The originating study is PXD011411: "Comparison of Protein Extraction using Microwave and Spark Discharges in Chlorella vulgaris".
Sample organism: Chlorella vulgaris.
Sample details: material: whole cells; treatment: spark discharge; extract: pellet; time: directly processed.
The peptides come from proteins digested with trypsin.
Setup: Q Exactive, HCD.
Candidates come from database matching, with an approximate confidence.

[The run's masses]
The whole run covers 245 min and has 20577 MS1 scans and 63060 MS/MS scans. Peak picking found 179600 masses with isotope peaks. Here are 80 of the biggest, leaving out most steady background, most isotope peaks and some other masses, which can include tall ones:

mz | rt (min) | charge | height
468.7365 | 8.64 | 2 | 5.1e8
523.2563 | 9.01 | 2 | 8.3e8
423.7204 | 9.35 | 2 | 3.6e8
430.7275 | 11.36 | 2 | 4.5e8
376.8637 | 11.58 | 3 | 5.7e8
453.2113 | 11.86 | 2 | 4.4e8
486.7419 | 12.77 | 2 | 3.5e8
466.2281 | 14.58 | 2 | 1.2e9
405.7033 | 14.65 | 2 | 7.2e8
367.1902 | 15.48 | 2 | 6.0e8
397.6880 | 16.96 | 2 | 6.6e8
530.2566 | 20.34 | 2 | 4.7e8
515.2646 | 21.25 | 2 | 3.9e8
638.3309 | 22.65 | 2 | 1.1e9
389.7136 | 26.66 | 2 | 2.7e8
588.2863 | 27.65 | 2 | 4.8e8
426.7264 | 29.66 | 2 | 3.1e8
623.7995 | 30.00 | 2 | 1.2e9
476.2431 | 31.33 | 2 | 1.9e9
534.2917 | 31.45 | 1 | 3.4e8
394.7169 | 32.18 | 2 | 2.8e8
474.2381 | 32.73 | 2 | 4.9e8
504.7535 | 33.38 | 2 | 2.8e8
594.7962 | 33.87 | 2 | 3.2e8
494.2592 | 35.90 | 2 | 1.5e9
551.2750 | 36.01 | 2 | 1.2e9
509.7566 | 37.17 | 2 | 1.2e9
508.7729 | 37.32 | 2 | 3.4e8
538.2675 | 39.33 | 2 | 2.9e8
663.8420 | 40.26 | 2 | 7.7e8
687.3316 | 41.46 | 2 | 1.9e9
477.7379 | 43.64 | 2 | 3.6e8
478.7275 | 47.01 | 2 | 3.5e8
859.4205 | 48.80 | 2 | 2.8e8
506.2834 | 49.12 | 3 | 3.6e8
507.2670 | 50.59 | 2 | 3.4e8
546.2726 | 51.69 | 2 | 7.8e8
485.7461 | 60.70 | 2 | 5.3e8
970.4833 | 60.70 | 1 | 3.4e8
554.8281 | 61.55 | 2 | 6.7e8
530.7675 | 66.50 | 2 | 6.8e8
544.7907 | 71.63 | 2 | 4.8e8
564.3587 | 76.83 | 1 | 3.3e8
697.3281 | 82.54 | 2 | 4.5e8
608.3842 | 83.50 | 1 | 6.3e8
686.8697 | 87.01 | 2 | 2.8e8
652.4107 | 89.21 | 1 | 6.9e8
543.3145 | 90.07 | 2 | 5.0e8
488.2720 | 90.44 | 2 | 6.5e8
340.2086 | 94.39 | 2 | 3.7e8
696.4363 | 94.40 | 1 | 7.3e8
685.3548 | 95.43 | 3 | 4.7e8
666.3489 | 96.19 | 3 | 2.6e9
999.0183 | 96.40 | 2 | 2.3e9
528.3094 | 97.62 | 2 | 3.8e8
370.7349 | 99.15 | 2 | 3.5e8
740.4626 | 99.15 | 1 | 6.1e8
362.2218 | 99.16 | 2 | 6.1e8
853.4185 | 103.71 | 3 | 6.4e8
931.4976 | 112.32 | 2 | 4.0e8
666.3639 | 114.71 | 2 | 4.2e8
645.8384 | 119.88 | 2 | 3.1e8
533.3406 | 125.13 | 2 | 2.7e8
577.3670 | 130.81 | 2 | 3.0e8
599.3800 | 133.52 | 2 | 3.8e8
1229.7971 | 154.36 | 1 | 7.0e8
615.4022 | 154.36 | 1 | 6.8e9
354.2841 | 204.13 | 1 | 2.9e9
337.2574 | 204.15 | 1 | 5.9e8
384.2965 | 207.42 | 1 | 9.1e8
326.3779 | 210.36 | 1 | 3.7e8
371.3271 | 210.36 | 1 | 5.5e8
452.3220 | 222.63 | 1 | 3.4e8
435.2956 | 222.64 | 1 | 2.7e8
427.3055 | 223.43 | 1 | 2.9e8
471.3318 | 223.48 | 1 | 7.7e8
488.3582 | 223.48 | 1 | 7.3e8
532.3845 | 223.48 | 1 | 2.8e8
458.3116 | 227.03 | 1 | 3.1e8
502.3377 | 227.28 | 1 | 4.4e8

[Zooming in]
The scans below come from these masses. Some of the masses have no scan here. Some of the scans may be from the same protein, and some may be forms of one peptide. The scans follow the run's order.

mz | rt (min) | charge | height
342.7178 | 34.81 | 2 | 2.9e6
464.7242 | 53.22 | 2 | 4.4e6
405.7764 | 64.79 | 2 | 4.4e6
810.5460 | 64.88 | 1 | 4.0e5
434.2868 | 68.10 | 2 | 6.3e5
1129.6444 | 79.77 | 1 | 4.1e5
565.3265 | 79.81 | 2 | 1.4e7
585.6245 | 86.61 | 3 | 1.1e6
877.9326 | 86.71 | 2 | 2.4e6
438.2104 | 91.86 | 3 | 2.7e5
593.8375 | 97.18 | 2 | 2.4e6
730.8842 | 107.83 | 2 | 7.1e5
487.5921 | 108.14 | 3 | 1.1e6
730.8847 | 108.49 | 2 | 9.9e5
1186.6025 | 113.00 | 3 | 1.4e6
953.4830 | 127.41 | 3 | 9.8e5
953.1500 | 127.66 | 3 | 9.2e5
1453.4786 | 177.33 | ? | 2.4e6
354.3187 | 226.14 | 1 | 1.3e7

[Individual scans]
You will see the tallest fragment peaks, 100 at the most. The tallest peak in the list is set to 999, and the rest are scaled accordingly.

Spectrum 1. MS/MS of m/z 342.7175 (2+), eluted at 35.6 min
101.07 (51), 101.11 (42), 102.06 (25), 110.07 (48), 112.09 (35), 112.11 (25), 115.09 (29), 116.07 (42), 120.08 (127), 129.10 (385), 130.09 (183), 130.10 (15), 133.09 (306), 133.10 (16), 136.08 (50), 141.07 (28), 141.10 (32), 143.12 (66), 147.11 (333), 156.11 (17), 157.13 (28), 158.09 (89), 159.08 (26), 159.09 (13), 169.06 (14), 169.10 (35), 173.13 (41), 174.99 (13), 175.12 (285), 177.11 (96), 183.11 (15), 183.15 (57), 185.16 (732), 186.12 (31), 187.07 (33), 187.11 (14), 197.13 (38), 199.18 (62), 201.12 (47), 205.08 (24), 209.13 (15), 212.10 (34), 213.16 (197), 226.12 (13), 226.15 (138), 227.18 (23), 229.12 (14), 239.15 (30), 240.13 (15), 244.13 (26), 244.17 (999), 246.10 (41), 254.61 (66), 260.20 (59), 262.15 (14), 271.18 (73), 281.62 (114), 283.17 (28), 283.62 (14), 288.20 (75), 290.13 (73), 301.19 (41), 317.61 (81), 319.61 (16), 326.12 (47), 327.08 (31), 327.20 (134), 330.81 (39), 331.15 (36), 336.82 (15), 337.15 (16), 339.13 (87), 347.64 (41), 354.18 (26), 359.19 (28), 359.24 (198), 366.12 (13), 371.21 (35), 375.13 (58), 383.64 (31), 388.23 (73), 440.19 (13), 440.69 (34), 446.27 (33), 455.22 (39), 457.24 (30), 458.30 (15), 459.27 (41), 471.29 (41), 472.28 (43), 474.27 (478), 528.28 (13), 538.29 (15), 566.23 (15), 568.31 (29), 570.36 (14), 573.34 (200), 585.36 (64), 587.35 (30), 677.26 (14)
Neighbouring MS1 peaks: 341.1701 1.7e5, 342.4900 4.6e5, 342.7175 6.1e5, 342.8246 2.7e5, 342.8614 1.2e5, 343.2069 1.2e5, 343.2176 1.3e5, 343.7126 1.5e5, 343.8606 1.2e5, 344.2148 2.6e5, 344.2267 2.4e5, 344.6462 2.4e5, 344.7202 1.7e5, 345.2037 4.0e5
Peptide call: VLITAPA
P(correct): 0.55
Runners-up: -
From: Glyceraldehyde-3-phosphate dehydrogenase (D9Q98_009981, A0A9D4TFY7), if the peptide is right
Fragment assignments: 185.16 a2 | 213.16 b2 | 585.36 y6 | 472.28 y5 | 169.10 y2-H2O | 359.19 y4 | 240.13 y3-H2O | 187.11 y2

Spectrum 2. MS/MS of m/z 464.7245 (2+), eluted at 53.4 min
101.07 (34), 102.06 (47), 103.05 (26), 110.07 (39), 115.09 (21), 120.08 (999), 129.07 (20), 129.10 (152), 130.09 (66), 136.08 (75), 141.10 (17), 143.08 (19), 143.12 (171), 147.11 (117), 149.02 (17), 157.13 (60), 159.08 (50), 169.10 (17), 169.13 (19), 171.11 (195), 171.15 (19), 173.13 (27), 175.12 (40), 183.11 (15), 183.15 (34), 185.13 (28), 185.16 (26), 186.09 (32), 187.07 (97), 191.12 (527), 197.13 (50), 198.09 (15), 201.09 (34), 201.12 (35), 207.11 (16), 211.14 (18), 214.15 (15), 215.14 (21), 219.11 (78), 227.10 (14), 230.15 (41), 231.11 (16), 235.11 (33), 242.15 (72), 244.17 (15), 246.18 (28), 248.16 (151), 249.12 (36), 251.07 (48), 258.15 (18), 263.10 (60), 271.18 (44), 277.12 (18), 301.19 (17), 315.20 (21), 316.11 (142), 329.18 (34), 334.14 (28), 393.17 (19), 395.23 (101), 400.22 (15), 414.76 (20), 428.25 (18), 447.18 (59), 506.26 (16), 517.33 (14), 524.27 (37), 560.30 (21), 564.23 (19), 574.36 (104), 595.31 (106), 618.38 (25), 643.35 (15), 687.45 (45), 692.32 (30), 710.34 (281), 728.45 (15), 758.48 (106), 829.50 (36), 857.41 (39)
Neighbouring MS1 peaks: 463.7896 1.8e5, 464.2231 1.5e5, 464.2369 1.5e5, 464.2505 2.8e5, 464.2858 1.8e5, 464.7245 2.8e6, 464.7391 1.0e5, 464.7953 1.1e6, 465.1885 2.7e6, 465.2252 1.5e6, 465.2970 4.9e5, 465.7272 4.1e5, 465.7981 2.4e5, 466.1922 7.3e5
Peptide call: AFDAEFTK
P(correct): 0.99
Runners-up: -
From: SKP1-like protein (D9Q98_004450, A0A9D4TPN6)
Fragment assignments: 120.08 imm F | 191.12 a2 | 710.34 y6 | 129.10 y1-H2O | 248.16 y2 | 316.11 internal DAE | 147.11 y1 | 595.31 y5 | 395.23 y3 | 187.07 internal DA | 219.11 b2 | 130.09 y1-NH3 | 263.10 internal FD | 159.08 internal DA-CO | 102.06 imm E | 230.15 y2-H2O | 857.41 y7 | 524.27 y4 | 249.12 internal FT | 201.09 internal AE | 235.11 internal FD-CO | 692.32 y6-H2O | 334.14 b3 | 277.12 internal EF | 506.26 y4-H2O | 231.11 internal FT-H2O
Another precursor seems to contribute: VAAIGSALVK/2 at m/z 464.80, with 171.11 b2 | 242.15 b3 | 246.18 y2 | 517.33 y5 | 574.36 y6 | 758.48 y8

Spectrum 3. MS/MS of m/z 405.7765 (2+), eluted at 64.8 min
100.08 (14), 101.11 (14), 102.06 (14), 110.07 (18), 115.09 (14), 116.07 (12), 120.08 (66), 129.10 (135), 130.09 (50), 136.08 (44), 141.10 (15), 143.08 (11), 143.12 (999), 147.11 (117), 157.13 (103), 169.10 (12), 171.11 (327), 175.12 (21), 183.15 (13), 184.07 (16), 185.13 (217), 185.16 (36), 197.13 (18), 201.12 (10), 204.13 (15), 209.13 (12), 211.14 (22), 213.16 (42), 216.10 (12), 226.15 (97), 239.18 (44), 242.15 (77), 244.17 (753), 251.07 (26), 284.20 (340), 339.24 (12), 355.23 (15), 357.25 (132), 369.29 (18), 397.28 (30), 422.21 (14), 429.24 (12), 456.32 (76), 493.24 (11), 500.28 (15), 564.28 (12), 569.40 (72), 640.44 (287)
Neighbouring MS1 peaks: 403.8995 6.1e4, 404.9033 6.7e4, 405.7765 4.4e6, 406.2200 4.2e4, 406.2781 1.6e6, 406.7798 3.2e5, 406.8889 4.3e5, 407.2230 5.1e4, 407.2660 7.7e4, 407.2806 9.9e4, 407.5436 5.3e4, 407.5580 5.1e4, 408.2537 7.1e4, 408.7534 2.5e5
Peptide call: AVALVLPK
P(correct): 0.99
Runners-up: -
From: Glyceraldehyde-3-phosphate dehydrogenase (D9Q98_009981, A0A9D4TFY7)
Fragment assignments: 143.12 a2 | 244.17 y2 | 284.20 internal VAL | 171.11 b2 | 640.44 y6 | 185.13 internal AL | 129.10 y1-H2O | 357.25 y3 | 147.11 y1 | 157.13 internal AL-CO | 226.15 y2-H2O | 242.15 b3 | 456.32 y4 | 569.40 y5 | 130.09 y1-NH3 | 213.16 internal LV | 185.16 internal LV-CO | 397.28 internal ALVL | 211.14 internal LP | 355.23 b4 | 101.11 imm K | 183.15 internal LP-CO | 339.24 y3-H2O

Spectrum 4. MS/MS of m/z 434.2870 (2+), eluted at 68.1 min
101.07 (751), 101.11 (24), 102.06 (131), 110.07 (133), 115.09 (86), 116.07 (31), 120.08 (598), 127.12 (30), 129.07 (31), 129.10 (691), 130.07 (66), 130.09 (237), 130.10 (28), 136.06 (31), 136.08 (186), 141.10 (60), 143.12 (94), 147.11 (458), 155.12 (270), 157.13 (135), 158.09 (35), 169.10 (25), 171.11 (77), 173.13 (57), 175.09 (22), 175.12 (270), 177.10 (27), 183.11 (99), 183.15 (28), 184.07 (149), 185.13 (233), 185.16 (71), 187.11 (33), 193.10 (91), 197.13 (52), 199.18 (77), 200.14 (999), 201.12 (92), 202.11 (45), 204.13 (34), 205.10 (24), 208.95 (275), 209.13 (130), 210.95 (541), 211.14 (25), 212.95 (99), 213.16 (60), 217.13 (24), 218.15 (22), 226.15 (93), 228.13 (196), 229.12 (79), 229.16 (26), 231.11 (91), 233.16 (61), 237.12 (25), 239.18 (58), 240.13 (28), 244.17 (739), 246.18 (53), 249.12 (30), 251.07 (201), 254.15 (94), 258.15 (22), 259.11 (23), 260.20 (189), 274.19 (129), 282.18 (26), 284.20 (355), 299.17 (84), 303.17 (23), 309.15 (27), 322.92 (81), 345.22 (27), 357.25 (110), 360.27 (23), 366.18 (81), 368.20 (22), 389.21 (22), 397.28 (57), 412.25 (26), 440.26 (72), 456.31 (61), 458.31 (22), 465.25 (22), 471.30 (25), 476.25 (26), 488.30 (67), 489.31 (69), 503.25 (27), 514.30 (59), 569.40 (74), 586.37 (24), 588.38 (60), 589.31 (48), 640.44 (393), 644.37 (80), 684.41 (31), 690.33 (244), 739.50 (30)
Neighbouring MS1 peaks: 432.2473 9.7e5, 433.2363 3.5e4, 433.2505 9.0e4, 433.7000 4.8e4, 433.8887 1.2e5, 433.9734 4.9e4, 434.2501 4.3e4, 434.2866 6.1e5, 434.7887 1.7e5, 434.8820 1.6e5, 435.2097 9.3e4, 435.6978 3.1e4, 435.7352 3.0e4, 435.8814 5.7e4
Compared with scan 3, this peptide measures about 57.02 Da heavier. Shared peaks include scan 3's y1, y2, y3, y4, y5 and y6. Moved by the same mass: that scan's b2 to 228.13, b3 to 299.17, b4 to 412.25.
Peptide call: [Carbamidomethyl]-AVALVLPK
P(correct): 0.85
Runners-up: -
From: Glyceraldehyde-3-phosphate dehydrogenase (D9Q98_009981, A0A9D4TFY7)
Fragment assignments: 200.14 a2 | 101.07 a1 | 244.17 y2 | 129.10 y1-H2O | 147.11 y1 | 640.44 y6 | 284.20 internal VAL | 130.09 y1-NH3 | 228.13 b2 | 357.25 y3 | 226.15 y2-H2O | 299.17 b3 | 569.40 y5 | 456.31 y4 | 397.28 internal ALVL | 129.07 b1 | 739.50 y7 | 412.25 b4 | 101.11 imm K

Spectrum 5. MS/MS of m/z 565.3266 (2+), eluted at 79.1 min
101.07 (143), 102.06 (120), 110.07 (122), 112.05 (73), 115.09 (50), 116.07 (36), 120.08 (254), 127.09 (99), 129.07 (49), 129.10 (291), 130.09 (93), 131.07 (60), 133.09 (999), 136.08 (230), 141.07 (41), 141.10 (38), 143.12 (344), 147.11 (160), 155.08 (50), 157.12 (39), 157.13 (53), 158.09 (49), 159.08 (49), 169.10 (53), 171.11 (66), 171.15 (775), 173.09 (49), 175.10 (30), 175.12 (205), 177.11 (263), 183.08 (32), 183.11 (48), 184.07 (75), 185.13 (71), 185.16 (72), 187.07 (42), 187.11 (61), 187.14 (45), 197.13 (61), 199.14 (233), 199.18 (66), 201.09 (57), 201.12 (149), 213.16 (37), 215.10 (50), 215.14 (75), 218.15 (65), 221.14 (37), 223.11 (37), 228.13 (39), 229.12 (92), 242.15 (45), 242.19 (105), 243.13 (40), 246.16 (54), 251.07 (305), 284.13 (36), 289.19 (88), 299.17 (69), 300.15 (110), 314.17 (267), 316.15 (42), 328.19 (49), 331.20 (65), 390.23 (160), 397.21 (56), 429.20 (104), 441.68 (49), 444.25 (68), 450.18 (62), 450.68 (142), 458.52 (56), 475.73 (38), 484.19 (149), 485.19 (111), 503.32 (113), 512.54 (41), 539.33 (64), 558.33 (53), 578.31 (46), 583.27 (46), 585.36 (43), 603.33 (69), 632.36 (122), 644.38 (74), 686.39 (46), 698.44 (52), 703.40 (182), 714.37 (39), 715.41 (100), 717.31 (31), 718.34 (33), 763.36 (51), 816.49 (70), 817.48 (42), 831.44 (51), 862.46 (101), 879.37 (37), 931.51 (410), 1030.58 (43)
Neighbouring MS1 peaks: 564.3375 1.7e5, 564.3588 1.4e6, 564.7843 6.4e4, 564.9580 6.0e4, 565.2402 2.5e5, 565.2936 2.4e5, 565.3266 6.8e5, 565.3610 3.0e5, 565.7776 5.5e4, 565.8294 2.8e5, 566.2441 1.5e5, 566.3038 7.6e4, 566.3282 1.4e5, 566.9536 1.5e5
Peptide call: VVDLAEITAAK
P(correct): 0.99
Runners-up: -
From: Glyceraldehyde-3-phosphate dehydrogenase (D9Q98_009981, A0A9D4TFY7)
Fragment assignments: 171.15 a2 | 931.51 y9 | 129.10 y1-H2O | 314.17 b3 | 199.14 b2 | 703.40 y7 | 147.11 y1 | 390.23 y4 | 201.12 y2-NH3 | 632.36 y6 | 102.06 imm E | 503.32 y5 | 300.15 internal DLA | 429.20 internal DLAE | 130.09 y1-NH3 | 289.19 y3 | 218.15 y2 | 328.19 internal VDL | 1030.58 y10

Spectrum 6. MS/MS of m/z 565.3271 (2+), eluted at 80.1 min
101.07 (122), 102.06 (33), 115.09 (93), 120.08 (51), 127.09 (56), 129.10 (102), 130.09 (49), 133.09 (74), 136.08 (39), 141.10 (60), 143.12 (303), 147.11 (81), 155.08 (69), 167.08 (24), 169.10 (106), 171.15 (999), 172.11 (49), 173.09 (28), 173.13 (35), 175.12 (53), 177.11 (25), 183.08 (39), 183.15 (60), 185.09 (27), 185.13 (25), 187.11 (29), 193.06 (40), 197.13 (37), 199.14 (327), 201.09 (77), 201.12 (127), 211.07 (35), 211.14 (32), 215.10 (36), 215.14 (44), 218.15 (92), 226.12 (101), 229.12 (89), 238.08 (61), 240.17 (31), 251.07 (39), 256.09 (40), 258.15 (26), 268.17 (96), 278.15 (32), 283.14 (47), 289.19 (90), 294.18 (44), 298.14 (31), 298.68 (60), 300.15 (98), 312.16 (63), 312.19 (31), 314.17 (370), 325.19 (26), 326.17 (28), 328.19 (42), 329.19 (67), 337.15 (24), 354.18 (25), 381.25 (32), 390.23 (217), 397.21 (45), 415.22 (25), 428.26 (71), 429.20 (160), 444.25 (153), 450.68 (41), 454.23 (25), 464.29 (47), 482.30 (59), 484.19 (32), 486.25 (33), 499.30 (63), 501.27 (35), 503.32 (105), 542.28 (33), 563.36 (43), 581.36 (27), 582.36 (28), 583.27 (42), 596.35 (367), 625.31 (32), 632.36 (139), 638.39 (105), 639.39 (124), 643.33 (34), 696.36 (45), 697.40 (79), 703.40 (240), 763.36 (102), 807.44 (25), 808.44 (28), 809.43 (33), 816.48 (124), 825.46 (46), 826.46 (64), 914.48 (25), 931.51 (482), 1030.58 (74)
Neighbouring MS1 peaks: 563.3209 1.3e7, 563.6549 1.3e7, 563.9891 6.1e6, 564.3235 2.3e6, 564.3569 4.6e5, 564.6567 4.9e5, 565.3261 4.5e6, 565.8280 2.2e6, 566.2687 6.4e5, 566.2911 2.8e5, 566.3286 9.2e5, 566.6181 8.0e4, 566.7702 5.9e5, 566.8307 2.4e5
Same precursor as scan 5. Shared peaks include scan 5's y2, y3, y4, y5, y6, y7, y9 and y10.
Peptide call: VVDLAEITAAK
P(correct): 0.99
Runners-up: -
From: Glyceraldehyde-3-phosphate dehydrogenase (D9Q98_009981, A0A9D4TFY7)
Fragment assignments: 171.15 a2 | 931.51 y9 | 314.17 b3 | 199.14 b2 | 703.40 y7 | 390.23 y4 | 429.20 internal DLAE | 632.36 y6 | 201.12 y2-NH3 | 816.48 y8 | 503.32 y5 | 129.10 y1-H2O | 300.15 internal DLA | 218.15 y2 | 289.19 y3 | 229.12 internal DL | 147.11 y1 | 201.09 internal AE | 1030.58 y10 | 155.08 internal TA-H2O | 130.09 y1-NH3 | 215.14 internal IT | 328.19 internal VDL | 183.08 internal AE-H2O | 197.13 internal IT-H2O | 215.10 internal VD | 102.06 imm E | 187.11 internal VD-CO | 173.09 internal TA | 415.22 internal AEIT | 185.13 internal LA | 914.48 y9-NH3

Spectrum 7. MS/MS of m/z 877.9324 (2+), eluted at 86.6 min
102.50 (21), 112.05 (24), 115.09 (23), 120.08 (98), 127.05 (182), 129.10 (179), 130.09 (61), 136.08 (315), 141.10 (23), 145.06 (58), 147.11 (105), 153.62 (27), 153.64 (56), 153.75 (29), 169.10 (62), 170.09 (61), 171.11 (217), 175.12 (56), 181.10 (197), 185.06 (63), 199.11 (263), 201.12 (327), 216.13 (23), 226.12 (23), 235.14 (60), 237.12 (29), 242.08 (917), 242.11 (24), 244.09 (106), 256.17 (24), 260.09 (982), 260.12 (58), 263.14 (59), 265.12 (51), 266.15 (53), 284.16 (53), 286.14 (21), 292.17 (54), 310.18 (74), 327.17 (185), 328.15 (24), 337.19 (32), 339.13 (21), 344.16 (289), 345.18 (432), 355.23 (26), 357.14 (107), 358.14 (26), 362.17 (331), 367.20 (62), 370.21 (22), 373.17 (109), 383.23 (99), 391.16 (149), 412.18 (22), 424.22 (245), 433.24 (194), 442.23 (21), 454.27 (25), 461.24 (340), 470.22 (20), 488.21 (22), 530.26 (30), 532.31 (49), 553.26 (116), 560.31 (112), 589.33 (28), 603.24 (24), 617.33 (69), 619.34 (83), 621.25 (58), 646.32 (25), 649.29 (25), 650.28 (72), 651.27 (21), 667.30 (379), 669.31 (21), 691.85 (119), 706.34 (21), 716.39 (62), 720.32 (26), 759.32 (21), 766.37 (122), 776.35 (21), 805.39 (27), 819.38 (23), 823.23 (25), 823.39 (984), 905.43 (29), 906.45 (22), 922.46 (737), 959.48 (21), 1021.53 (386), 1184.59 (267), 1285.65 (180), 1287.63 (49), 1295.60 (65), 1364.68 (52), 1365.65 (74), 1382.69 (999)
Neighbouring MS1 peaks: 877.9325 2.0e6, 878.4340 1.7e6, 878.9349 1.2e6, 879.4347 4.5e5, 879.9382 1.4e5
Peptide call: GSDIPTYVVGVNEGGYK
P(correct): 0.99
Runners-up: -
From: Glyceraldehyde-3-phosphate dehydrogenase (D9Q98_009981, A0A9D4TFY7)
Fragment assignments: 1382.69 y13 | 823.39 y8 | 260.09 b3 | 242.08 b3-H2O | 922.46 y9 | 345.18 a4 | 1021.53 y10 | 667.30 y6 | 461.24 internal PTYV | 362.17 internal PTY | 136.08 imm Y | 344.16 internal PTY-H2O | 1184.59 y11 | 199.11 internal PT | 424.22 y4 | 171.11 internal PT-CO | 181.10 internal PT-H2O | 127.05 b2-H2O | 1285.65 y12 | 129.10 y1-H2O | 766.37 y7 | 691.85 y13^2 | 553.26 y5 | 560.31 internal PTYVV | 373.17 b4 | 244.09 internal NE | 147.11 y1 | 310.18 y2 | 650.28 y6-NH3 | 617.33 internal PTYVVG | 367.20 y3 | 130.09 y1-NH3 | 235.14 internal YV-CO | 263.14 internal YV | 145.06 b2 | 292.17 y2-H2O | 1364.68 y13-H2O | 265.12 internal TY | 905.43 y9-NH3 | 237.12 internal TY-CO | 805.39 y8-H2O | 358.14 internal NEGG | 355.23 internal VVGV | 649.29 y6-H2O | 256.17 internal VVG | 370.21 internal VGVN

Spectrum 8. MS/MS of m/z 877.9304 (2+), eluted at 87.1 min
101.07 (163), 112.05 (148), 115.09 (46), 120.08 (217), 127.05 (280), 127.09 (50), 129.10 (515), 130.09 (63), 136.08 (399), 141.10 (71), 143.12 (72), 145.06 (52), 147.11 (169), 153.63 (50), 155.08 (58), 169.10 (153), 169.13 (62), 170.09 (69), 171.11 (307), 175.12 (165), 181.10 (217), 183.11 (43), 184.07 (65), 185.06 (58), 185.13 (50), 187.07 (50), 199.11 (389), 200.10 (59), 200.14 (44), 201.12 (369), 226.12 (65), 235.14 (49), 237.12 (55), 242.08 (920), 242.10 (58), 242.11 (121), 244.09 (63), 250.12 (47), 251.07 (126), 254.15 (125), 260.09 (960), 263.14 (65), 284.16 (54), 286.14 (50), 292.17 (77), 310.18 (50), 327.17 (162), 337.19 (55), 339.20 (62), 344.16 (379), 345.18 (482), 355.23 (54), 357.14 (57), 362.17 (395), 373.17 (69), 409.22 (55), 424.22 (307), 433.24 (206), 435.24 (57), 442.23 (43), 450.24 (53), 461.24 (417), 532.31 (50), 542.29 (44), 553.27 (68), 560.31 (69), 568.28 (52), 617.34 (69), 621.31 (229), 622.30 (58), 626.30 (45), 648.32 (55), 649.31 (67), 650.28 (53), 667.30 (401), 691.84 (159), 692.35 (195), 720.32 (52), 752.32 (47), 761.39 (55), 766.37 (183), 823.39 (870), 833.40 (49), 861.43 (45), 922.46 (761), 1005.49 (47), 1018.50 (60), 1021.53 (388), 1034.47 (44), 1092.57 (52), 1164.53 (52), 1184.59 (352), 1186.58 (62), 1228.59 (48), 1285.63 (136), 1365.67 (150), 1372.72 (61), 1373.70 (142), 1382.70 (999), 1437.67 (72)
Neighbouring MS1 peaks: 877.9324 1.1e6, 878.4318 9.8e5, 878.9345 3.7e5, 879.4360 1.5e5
The same precursor as scan 7. Recurring here: scan 7's y7, y8, y9, y10, y11, y12, y13 and y13^2.
Peptide call: GSDIPTYVVGVNEGGYK
P(correct): 0.99
Runners-up: -
From: Glyceraldehyde-3-phosphate dehydrogenase (D9Q98_009981, A0A9D4TFY7)
Fragment assignments: 1382.70 y13 | 260.09 b3 | 242.08 b3-H2O | 823.39 y8 | 922.46 y9 | 129.10 y1-H2O | 345.18 a4 | 461.24 internal PTYV | 667.30 y6 | 136.08 imm Y | 362.17 internal PTY | 199.11 internal PT | 1021.53 y10 | 344.16 internal PTY-H2O | 1184.59 y11 | 171.11 internal PT-CO | 424.22 y4 | 127.05 b2-H2O | 181.10 internal PT-H2O | 692.35 y13^2 iso1 | 766.37 y7 | 147.11 y1 | 691.84 y13^2 | 1365.67 y13-NH3 | 1285.63 y12 | 292.17 y2-H2O | 560.31 internal PTYVV | 373.17 b4 | 553.27 y5 | 263.14 internal YV | 130.09 y1-NH3 | 244.09 internal NE | 355.23 internal VVGV | 650.28 y6-NH3 | 145.06 b2 | 310.18 y2 | 187.07 internal EG | 235.14 internal YV-CO | 833.40 b8

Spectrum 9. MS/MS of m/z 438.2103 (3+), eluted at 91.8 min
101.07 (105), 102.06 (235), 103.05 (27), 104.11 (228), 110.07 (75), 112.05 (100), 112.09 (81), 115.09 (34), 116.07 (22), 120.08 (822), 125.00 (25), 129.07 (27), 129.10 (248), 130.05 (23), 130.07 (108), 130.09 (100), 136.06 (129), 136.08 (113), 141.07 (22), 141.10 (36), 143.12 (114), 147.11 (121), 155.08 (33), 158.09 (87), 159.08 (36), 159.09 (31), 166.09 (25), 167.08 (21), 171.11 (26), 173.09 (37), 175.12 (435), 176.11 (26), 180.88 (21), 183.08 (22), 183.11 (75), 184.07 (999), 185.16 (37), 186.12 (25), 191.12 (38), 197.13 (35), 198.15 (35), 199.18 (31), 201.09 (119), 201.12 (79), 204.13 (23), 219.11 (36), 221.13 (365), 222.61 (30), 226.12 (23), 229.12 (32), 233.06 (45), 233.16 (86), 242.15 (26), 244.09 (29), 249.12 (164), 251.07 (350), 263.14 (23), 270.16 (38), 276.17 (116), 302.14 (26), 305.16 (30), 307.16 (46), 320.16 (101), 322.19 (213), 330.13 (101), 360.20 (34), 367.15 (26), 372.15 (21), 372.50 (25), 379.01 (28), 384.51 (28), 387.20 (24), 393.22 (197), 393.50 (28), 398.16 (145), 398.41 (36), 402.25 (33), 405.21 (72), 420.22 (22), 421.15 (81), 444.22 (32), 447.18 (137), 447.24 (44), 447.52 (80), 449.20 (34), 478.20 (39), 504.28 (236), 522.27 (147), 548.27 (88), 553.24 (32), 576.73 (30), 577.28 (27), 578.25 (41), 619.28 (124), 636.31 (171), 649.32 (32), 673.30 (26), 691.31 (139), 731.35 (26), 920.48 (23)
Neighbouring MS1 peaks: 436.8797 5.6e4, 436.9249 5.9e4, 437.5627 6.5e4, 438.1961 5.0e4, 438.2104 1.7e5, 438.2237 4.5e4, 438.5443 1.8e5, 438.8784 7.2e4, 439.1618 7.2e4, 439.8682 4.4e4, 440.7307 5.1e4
Peptide call: TFAEEVNEAFR
P(correct): 0.99
Runners-up: -
From: Glyceraldehyde-3-phosphate dehydrogenase (D9Q98_009981, A0A9D4TFY7)
Fragment assignments: 120.08 imm F | 175.12 y1 | 221.13 a2 | 102.06 imm E | 322.19 y2 | 393.22 y3 | 636.31 y5 | 249.12 b2 | 522.27 y4 | 619.28 y5-NH3 | 330.13 internal AEE | 320.16 b3 | 158.09 y1-NH3 | 112.09 imm R-NH3 | 578.25 b5 | 449.20 b4 | 305.16 y2-NH3

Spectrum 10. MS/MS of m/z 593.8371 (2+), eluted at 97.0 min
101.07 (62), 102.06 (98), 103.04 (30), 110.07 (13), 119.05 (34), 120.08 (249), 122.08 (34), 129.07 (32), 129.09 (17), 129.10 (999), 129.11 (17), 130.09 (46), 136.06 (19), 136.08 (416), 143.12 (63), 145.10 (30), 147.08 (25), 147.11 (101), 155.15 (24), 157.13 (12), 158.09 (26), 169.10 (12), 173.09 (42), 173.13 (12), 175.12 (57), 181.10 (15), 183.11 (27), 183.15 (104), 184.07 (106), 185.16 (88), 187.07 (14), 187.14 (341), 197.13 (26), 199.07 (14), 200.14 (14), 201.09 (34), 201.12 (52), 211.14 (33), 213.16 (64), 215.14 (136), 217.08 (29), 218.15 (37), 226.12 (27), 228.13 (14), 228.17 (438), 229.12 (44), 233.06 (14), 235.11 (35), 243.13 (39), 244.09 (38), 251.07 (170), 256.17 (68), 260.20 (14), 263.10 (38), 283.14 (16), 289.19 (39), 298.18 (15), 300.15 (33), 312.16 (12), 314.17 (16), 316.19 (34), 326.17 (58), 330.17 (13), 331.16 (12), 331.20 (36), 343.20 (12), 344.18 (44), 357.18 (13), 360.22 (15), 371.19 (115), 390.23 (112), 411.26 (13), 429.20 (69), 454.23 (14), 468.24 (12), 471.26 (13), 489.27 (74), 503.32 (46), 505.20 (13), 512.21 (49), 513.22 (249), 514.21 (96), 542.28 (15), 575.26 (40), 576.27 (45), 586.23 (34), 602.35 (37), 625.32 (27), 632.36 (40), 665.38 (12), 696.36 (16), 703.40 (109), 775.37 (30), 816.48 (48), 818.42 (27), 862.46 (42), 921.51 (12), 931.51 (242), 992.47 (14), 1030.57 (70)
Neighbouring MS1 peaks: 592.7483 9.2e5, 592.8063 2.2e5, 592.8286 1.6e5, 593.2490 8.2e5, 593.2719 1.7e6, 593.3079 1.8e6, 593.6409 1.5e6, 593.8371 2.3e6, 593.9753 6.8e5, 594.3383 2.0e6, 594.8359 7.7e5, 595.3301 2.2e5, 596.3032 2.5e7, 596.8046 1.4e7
Relative to scan 6, this peptide measures about 57.02 Da heavier. Shared peaks include scan 6's y3, y4, y5, y6, y7, y8, y9 and y10. Moved by the same mass: that scan's b2 to 256.17, b3 to 371.19.
Peptide call: [Carbamidomethyl]-VVDLAEITAAK
P(correct): 0.90
Runners-up: -
From: Glyceraldehyde-3-phosphate dehydrogenase (D9Q98_009981, A0A9D4TFY7)
Fragment assignments: 129.10 a1 | 228.17 a2 | 931.51 y9 | 371.19 b3 | 390.23 y4 | 703.40 y7 | 147.11 y1 | 102.06 imm E | 1030.57 y10 | 429.20 internal DLAE | 256.17 b2 | 326.17 internal EIT-H2O | 201.12 y2-NH3 | 816.48 y8 | 130.09 y1-NH3 | 503.32 y5 | 344.18 internal EIT | 632.36 y6 | 289.19 y3 | 218.15 y2 | 300.15 internal DLA | 314.17 internal LAE | 200.14 y2-H2O | 343.20 a3

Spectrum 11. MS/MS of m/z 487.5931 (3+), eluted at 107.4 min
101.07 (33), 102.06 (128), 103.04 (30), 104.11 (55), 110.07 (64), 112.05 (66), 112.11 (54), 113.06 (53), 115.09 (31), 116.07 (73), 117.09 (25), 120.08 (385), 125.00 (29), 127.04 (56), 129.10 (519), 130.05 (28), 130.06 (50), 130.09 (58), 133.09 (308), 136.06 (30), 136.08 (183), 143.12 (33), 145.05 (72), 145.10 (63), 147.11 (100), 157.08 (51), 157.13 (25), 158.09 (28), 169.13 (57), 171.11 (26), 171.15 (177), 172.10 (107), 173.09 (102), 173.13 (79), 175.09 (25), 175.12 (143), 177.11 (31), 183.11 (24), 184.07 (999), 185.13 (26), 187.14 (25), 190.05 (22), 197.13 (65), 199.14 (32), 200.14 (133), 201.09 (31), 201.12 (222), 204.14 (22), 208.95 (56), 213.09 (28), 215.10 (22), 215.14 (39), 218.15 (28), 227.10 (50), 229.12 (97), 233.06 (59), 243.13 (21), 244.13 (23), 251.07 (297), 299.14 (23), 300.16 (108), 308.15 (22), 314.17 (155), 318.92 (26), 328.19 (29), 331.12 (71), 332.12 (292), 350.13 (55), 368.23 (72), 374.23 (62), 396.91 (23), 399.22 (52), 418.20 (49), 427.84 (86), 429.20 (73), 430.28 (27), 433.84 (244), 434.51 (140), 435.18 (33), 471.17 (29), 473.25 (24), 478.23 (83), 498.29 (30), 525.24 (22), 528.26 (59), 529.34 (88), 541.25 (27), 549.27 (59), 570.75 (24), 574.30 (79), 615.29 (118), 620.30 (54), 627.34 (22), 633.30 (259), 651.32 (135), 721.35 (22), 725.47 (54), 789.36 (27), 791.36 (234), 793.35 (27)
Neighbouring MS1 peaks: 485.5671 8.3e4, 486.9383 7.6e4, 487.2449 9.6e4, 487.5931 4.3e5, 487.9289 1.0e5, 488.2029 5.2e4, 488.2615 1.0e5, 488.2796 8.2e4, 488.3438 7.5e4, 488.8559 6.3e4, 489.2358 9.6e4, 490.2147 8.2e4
Peptide call: VVDLAEITAAKW[Oxidation]E
P(correct): 0.40
Runners-up: -
From: Glyceraldehyde-3-phosphate dehydrogenase (D9Q98_009981, A0A9D4TFY7), if the peptide is right
Fragment assignments: 332.12 y2-H2O | 171.15 a2 | 314.17 b3 | 102.06 imm E | 478.23 y3 | 574.30 y10^2 | 549.27 y4 | 350.13 y2 | 620.30 y5 | 199.14 b2 | 498.29 b5 | 130.05 y1-H2O | 473.25 y8-H2O^2 | 627.34 b6 | 721.35 y6

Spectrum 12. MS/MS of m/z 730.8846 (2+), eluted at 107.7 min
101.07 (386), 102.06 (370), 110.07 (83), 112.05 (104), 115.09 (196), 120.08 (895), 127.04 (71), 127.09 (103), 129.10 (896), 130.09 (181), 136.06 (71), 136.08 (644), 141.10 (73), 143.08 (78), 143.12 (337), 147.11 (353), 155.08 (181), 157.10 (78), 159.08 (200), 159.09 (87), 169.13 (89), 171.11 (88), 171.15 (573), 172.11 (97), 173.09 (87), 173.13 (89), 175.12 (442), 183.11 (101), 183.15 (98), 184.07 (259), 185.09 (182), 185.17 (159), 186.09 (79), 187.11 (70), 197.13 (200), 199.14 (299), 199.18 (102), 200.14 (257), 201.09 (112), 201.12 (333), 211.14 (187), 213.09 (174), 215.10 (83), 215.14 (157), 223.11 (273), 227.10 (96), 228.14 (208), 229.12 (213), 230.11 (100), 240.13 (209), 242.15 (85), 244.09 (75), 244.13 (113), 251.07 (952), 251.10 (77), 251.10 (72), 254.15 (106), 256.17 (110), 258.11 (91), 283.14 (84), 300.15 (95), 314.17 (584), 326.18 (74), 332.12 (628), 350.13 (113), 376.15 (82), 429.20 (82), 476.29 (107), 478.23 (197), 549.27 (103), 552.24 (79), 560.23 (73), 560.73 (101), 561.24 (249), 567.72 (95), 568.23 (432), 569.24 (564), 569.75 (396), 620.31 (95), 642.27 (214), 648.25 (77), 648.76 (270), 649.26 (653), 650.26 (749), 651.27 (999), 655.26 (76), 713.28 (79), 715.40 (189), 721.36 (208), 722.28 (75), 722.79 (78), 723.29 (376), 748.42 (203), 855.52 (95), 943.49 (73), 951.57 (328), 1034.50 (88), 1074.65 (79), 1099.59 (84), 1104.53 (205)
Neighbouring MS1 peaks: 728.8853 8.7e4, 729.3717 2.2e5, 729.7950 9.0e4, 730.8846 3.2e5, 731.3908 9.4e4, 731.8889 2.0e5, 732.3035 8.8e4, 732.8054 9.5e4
Peptide call: VVDLAEITAAKW[Oxidation]E
P(correct): 0.40
Runners-up: -
From: Glyceraldehyde-3-phosphate dehydrogenase (D9Q98_009981, A0A9D4TFY7), if the peptide is right
Fragment assignments: 332.12 y2-H2O | 314.17 b3 | 171.15 a2 | 102.06 imm E | 199.14 b2 | 721.36 y6 | 478.23 y3 | 350.13 y2 | 549.27 y4 | 620.31 y5 | 1034.50 y9 | 159.09 imm W

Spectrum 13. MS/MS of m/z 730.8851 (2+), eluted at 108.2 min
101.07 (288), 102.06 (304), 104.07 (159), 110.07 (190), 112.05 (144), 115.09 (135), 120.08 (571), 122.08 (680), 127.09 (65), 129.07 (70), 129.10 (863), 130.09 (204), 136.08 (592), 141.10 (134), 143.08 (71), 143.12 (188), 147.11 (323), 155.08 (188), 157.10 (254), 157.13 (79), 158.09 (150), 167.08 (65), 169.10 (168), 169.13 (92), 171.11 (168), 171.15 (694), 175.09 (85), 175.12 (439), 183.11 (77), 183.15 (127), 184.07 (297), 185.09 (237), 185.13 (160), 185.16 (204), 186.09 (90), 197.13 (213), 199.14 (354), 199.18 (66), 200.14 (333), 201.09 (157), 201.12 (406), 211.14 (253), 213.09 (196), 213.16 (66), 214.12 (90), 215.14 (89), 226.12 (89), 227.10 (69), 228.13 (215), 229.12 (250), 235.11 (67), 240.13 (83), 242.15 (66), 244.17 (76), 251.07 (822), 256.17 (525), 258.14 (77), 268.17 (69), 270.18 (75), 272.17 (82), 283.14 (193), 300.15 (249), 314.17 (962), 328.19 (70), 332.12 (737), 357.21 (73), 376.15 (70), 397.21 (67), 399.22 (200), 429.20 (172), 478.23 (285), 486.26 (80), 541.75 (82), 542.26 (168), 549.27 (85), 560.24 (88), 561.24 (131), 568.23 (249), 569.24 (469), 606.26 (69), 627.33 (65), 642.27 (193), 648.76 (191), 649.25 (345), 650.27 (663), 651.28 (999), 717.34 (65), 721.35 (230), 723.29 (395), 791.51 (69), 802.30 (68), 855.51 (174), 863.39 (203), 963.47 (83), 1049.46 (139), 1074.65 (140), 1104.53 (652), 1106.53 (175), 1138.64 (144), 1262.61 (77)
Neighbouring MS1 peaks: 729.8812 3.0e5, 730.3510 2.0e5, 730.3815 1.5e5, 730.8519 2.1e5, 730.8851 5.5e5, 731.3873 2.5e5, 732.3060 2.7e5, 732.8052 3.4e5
Compared with scan 6, the neutral mass is about 331.12 Da heavier. Shared peaks include that scan's b2 and b3. Shifted by that mass: that scan's y1 to 478.23 (y3 here), y2 to 549.27 (y4 here), y4 to 721.35 (y6 here), y6 to 963.47 (y8 here), y9 to 1262.61 (y11 here).
Peptide call: VVDLAEITAAKW[Oxidation]E
P(correct): 0.75
Runners-up: -
From: Glyceraldehyde-3-phosphate dehydrogenase (D9Q98_009981, A0A9D4TFY7), if the peptide is right
Fragment assignments: 314.17 b3 | 332.12 y2-H2O | 171.15 a2 | 199.14 b2 | 102.06 imm E | 478.23 y3 | 721.35 y6 | 549.27 y4 | 963.47 y8 | 1262.61 y11 | 627.33 b6

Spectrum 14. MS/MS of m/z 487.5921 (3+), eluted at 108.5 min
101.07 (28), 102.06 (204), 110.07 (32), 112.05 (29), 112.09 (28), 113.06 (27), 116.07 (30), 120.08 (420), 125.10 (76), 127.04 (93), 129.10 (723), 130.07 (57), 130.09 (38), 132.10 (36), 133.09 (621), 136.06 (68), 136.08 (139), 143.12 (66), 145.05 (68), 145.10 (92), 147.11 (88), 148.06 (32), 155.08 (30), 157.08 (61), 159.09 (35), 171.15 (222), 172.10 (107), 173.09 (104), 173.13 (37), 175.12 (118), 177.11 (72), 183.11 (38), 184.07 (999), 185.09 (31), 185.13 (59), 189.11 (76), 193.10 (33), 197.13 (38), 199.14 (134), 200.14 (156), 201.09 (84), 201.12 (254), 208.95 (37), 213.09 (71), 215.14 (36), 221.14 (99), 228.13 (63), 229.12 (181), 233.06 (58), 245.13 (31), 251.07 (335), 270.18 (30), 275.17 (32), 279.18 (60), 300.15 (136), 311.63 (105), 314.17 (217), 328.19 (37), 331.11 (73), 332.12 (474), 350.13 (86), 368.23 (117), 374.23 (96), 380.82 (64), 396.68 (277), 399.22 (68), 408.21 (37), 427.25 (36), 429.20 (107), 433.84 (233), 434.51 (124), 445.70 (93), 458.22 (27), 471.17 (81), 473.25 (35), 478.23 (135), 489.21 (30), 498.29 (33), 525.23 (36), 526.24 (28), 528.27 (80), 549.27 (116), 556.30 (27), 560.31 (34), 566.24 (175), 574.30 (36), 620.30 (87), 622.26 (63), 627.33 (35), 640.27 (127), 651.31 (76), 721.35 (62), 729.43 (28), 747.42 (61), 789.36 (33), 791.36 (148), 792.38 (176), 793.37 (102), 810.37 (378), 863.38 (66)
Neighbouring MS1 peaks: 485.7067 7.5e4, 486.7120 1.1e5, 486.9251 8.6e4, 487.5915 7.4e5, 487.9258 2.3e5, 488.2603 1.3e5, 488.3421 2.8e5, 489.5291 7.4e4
Relative to scan 6, this peptide measures about 331.11 Da heavier. The peaks in common include that scan's b2 and b3. Shifted by that mass: scan 6's y1 to 478.23 (y3 here), y2 to 549.27 (y4 here), y3 to 620.30 (y5 here), y4 to 721.35 (y6 here).
Peptide call: VVDLAEITAAKW[Oxidation]E
P(correct): 0.90
Runners-up: -
From: Glyceraldehyde-3-phosphate dehydrogenase (D9Q98_009981, A0A9D4TFY7)
Fragment assignments: 332.12 y2-H2O | 171.15 a2 | 314.17 b3 | 102.06 imm E | 478.23 y3 | 199.14 b2 | 549.27 y4 | 620.30 y5 | 350.13 y2 | 721.35 y6 | 574.30 y10^2 | 427.25 b4 | 159.09 imm W | 627.33 b6 | 498.29 b5 | 148.06 y1

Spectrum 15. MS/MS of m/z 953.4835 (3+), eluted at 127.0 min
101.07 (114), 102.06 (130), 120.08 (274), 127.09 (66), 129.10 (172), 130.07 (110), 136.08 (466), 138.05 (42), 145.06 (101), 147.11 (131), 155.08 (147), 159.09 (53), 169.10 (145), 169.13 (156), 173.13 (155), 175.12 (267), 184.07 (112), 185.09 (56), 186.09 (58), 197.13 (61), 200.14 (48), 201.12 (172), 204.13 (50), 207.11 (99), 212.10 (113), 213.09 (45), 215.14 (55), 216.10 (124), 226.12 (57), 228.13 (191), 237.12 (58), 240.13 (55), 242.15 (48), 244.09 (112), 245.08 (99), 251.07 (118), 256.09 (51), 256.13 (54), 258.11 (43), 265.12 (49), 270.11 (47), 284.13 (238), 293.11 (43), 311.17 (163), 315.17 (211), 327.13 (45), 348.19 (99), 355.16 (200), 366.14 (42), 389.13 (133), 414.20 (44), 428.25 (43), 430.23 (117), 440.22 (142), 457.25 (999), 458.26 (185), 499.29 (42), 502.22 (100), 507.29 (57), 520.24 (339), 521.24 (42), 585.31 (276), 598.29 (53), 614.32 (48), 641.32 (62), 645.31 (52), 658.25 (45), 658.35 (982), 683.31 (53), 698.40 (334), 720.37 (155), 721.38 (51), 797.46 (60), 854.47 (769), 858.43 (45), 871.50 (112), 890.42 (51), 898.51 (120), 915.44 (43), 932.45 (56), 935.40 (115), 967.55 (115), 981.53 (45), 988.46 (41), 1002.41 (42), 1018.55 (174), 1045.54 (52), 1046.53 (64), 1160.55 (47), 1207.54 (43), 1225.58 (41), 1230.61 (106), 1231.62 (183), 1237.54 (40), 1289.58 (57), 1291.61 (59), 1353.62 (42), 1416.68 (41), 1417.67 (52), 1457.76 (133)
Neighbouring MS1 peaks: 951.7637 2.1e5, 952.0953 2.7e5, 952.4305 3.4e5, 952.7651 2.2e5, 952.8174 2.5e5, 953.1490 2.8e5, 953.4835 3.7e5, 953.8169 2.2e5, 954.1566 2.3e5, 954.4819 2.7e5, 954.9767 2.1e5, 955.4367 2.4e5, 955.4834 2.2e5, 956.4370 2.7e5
Peptide call: QSITIQNM[Oxidation]LDEIGSEDVIPVPNVNSK isolated at M+2
P(correct): 0.90
Runners-up: -
From: SKP1-like protein (D9Q98_004450, A0A9D4TPN6)
Fragment assignments: 658.35 y6 | 854.47 y8 | 129.10 y1-H2O | 311.17 b3-H2O | 389.13 internal GSED | 147.11 y1 | 102.06 imm E | 216.10 b2 | 430.23 b4 | 967.55 y9 | 101.07 a1 | 348.19 y3 | 641.32 y6-NH3 | 507.29 internal PVPNV | 932.45 b8 | 1045.54 b9 | 1160.55 b10 | 981.53 b9-CH4SO

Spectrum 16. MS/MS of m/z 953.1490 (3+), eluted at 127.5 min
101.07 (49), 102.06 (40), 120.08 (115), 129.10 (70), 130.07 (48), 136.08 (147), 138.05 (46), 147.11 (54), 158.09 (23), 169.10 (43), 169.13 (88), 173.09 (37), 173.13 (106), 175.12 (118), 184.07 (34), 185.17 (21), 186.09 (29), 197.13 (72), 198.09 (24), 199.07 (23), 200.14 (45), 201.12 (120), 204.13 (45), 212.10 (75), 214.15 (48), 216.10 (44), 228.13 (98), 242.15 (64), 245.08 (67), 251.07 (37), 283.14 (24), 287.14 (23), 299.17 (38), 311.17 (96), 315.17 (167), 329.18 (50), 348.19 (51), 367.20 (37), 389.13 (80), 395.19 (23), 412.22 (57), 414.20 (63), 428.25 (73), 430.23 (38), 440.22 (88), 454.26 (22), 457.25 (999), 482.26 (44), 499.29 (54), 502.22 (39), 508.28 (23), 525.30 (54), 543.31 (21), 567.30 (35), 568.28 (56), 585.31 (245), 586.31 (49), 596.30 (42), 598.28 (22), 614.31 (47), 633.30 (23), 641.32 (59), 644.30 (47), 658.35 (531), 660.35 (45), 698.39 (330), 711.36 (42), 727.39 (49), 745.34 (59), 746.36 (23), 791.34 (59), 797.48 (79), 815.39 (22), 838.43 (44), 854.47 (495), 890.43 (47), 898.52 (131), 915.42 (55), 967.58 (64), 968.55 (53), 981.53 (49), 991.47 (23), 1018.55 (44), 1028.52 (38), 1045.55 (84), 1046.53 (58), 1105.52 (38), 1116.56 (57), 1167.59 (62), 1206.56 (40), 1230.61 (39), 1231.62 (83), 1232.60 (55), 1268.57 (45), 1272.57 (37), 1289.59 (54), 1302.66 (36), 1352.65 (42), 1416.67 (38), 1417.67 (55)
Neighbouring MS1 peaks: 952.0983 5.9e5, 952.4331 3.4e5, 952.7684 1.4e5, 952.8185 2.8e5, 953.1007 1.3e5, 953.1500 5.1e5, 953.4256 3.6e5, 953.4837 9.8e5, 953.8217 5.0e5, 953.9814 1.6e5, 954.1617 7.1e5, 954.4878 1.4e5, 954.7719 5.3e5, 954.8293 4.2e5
Peptide call: QSITIQNM[Oxidation]LDEIGSEDVIPVPNVNSK isolated at M+1
P(correct): 0.85
Runners-up: -
From: SKP1-like protein (D9Q98_004450, A0A9D4TPN6)
Fragment assignments: 658.35 y6 | 854.47 y8 | 311.17 b3-H2O | 389.13 internal GSED | 129.10 y1-H2O | 641.32 y6-NH3 | 412.22 b4-H2O | 915.42 b8-NH3 | 525.30 b5-H2O | 1289.59 b11 | 147.11 y1 | 348.19 y3 | 329.18 b3 | 981.53 b9-CH4SO | 101.07 a1 | 216.10 b2 | 102.06 imm E | 1028.52 b9-NH3 | 430.23 b4 | 1272.57 b11-NH3 | 198.09 b2-H2O | 199.07 b2-NH3 | 543.31 b5

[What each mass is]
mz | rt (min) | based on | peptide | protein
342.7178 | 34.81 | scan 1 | VLITAPA (uncertain) | Glyceraldehyde-3-phosphate dehydrogenase (A0A9D4TFY7), if the peptide is right
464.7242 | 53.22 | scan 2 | AFDAEFTK | SKP1-like protein (A0A9D4TPN6)
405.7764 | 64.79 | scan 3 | AVALVLPK | Glyceraldehyde-3-phosphate dehydrogenase (A0A9D4TFY7)
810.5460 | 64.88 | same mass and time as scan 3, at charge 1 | AVALVLPK | Glyceraldehyde-3-phosphate dehydrogenase (A0A9D4TFY7)
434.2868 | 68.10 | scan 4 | [Carbamidomethyl]-AVALVLPK | Glyceraldehyde-3-phosphate dehydrogenase (A0A9D4TFY7)
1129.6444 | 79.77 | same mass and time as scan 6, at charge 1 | VVDLAEITAAK | Glyceraldehyde-3-phosphate dehydrogenase (A0A9D4TFY7)
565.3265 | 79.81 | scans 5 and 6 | VVDLAEITAAK | Glyceraldehyde-3-phosphate dehydrogenase (A0A9D4TFY7)
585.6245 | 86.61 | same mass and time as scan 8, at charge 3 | GSDIPTYVVGVNEGGYK | Glyceraldehyde-3-phosphate dehydrogenase (A0A9D4TFY7)
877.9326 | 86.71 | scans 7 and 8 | GSDIPTYVVGVNEGGYK | Glyceraldehyde-3-phosphate dehydrogenase (A0A9D4TFY7)
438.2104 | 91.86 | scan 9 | TFAEEVNEAFR | Glyceraldehyde-3-phosphate dehydrogenase (A0A9D4TFY7)
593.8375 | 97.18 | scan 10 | [Carbamidomethyl]-VVDLAEITAAK | Glyceraldehyde-3-phosphate dehydrogenase (A0A9D4TFY7)
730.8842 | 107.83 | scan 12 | VVDLAEITAAKW[Oxidation]E (only a guess) | Glyceraldehyde-3-phosphate dehydrogenase (A0A9D4TFY7), if the peptide is right
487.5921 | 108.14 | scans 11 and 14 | VVDLAEITAAKW[Oxidation]E | Glyceraldehyde-3-phosphate dehydrogenase (A0A9D4TFY7)
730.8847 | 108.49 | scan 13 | VVDLAEITAAKW[Oxidation]E (uncertain) | Glyceraldehyde-3-phosphate dehydrogenase (A0A9D4TFY7), if the peptide is right
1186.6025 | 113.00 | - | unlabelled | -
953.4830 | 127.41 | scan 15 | QSITIQNM[Oxidation]LDEIGSEDVIPVPNVNSK isolated at M+2 | SKP1-like protein (A0A9D4TPN6)
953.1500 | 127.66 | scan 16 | QSITIQNM[Oxidation]LDEIGSEDVIPVPNVNSK isolated at M+1 | SKP1-like protein (A0A9D4TPN6)
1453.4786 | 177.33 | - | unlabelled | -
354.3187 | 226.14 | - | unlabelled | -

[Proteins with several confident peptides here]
- Scans 2, 15 and 16: 2 peptides of SKP1-like protein (D9Q98_004450, A0A9D4TPN6). These scans cover residues 25-50 and 83-90 of its 158 residues.
- Scans 3, 4, 5, 6, 7, 8, 9, 10 and 14: 5 peptides of Glyceraldehyde-3-phosphate dehydrogenase (D9Q98_009981, A0A9D4TFY7). These scans cover residues 196-212, 286-293, 323-333 and 394-406 of its 406 residues. Scans 1, 11, 12 and 13 may belong here too.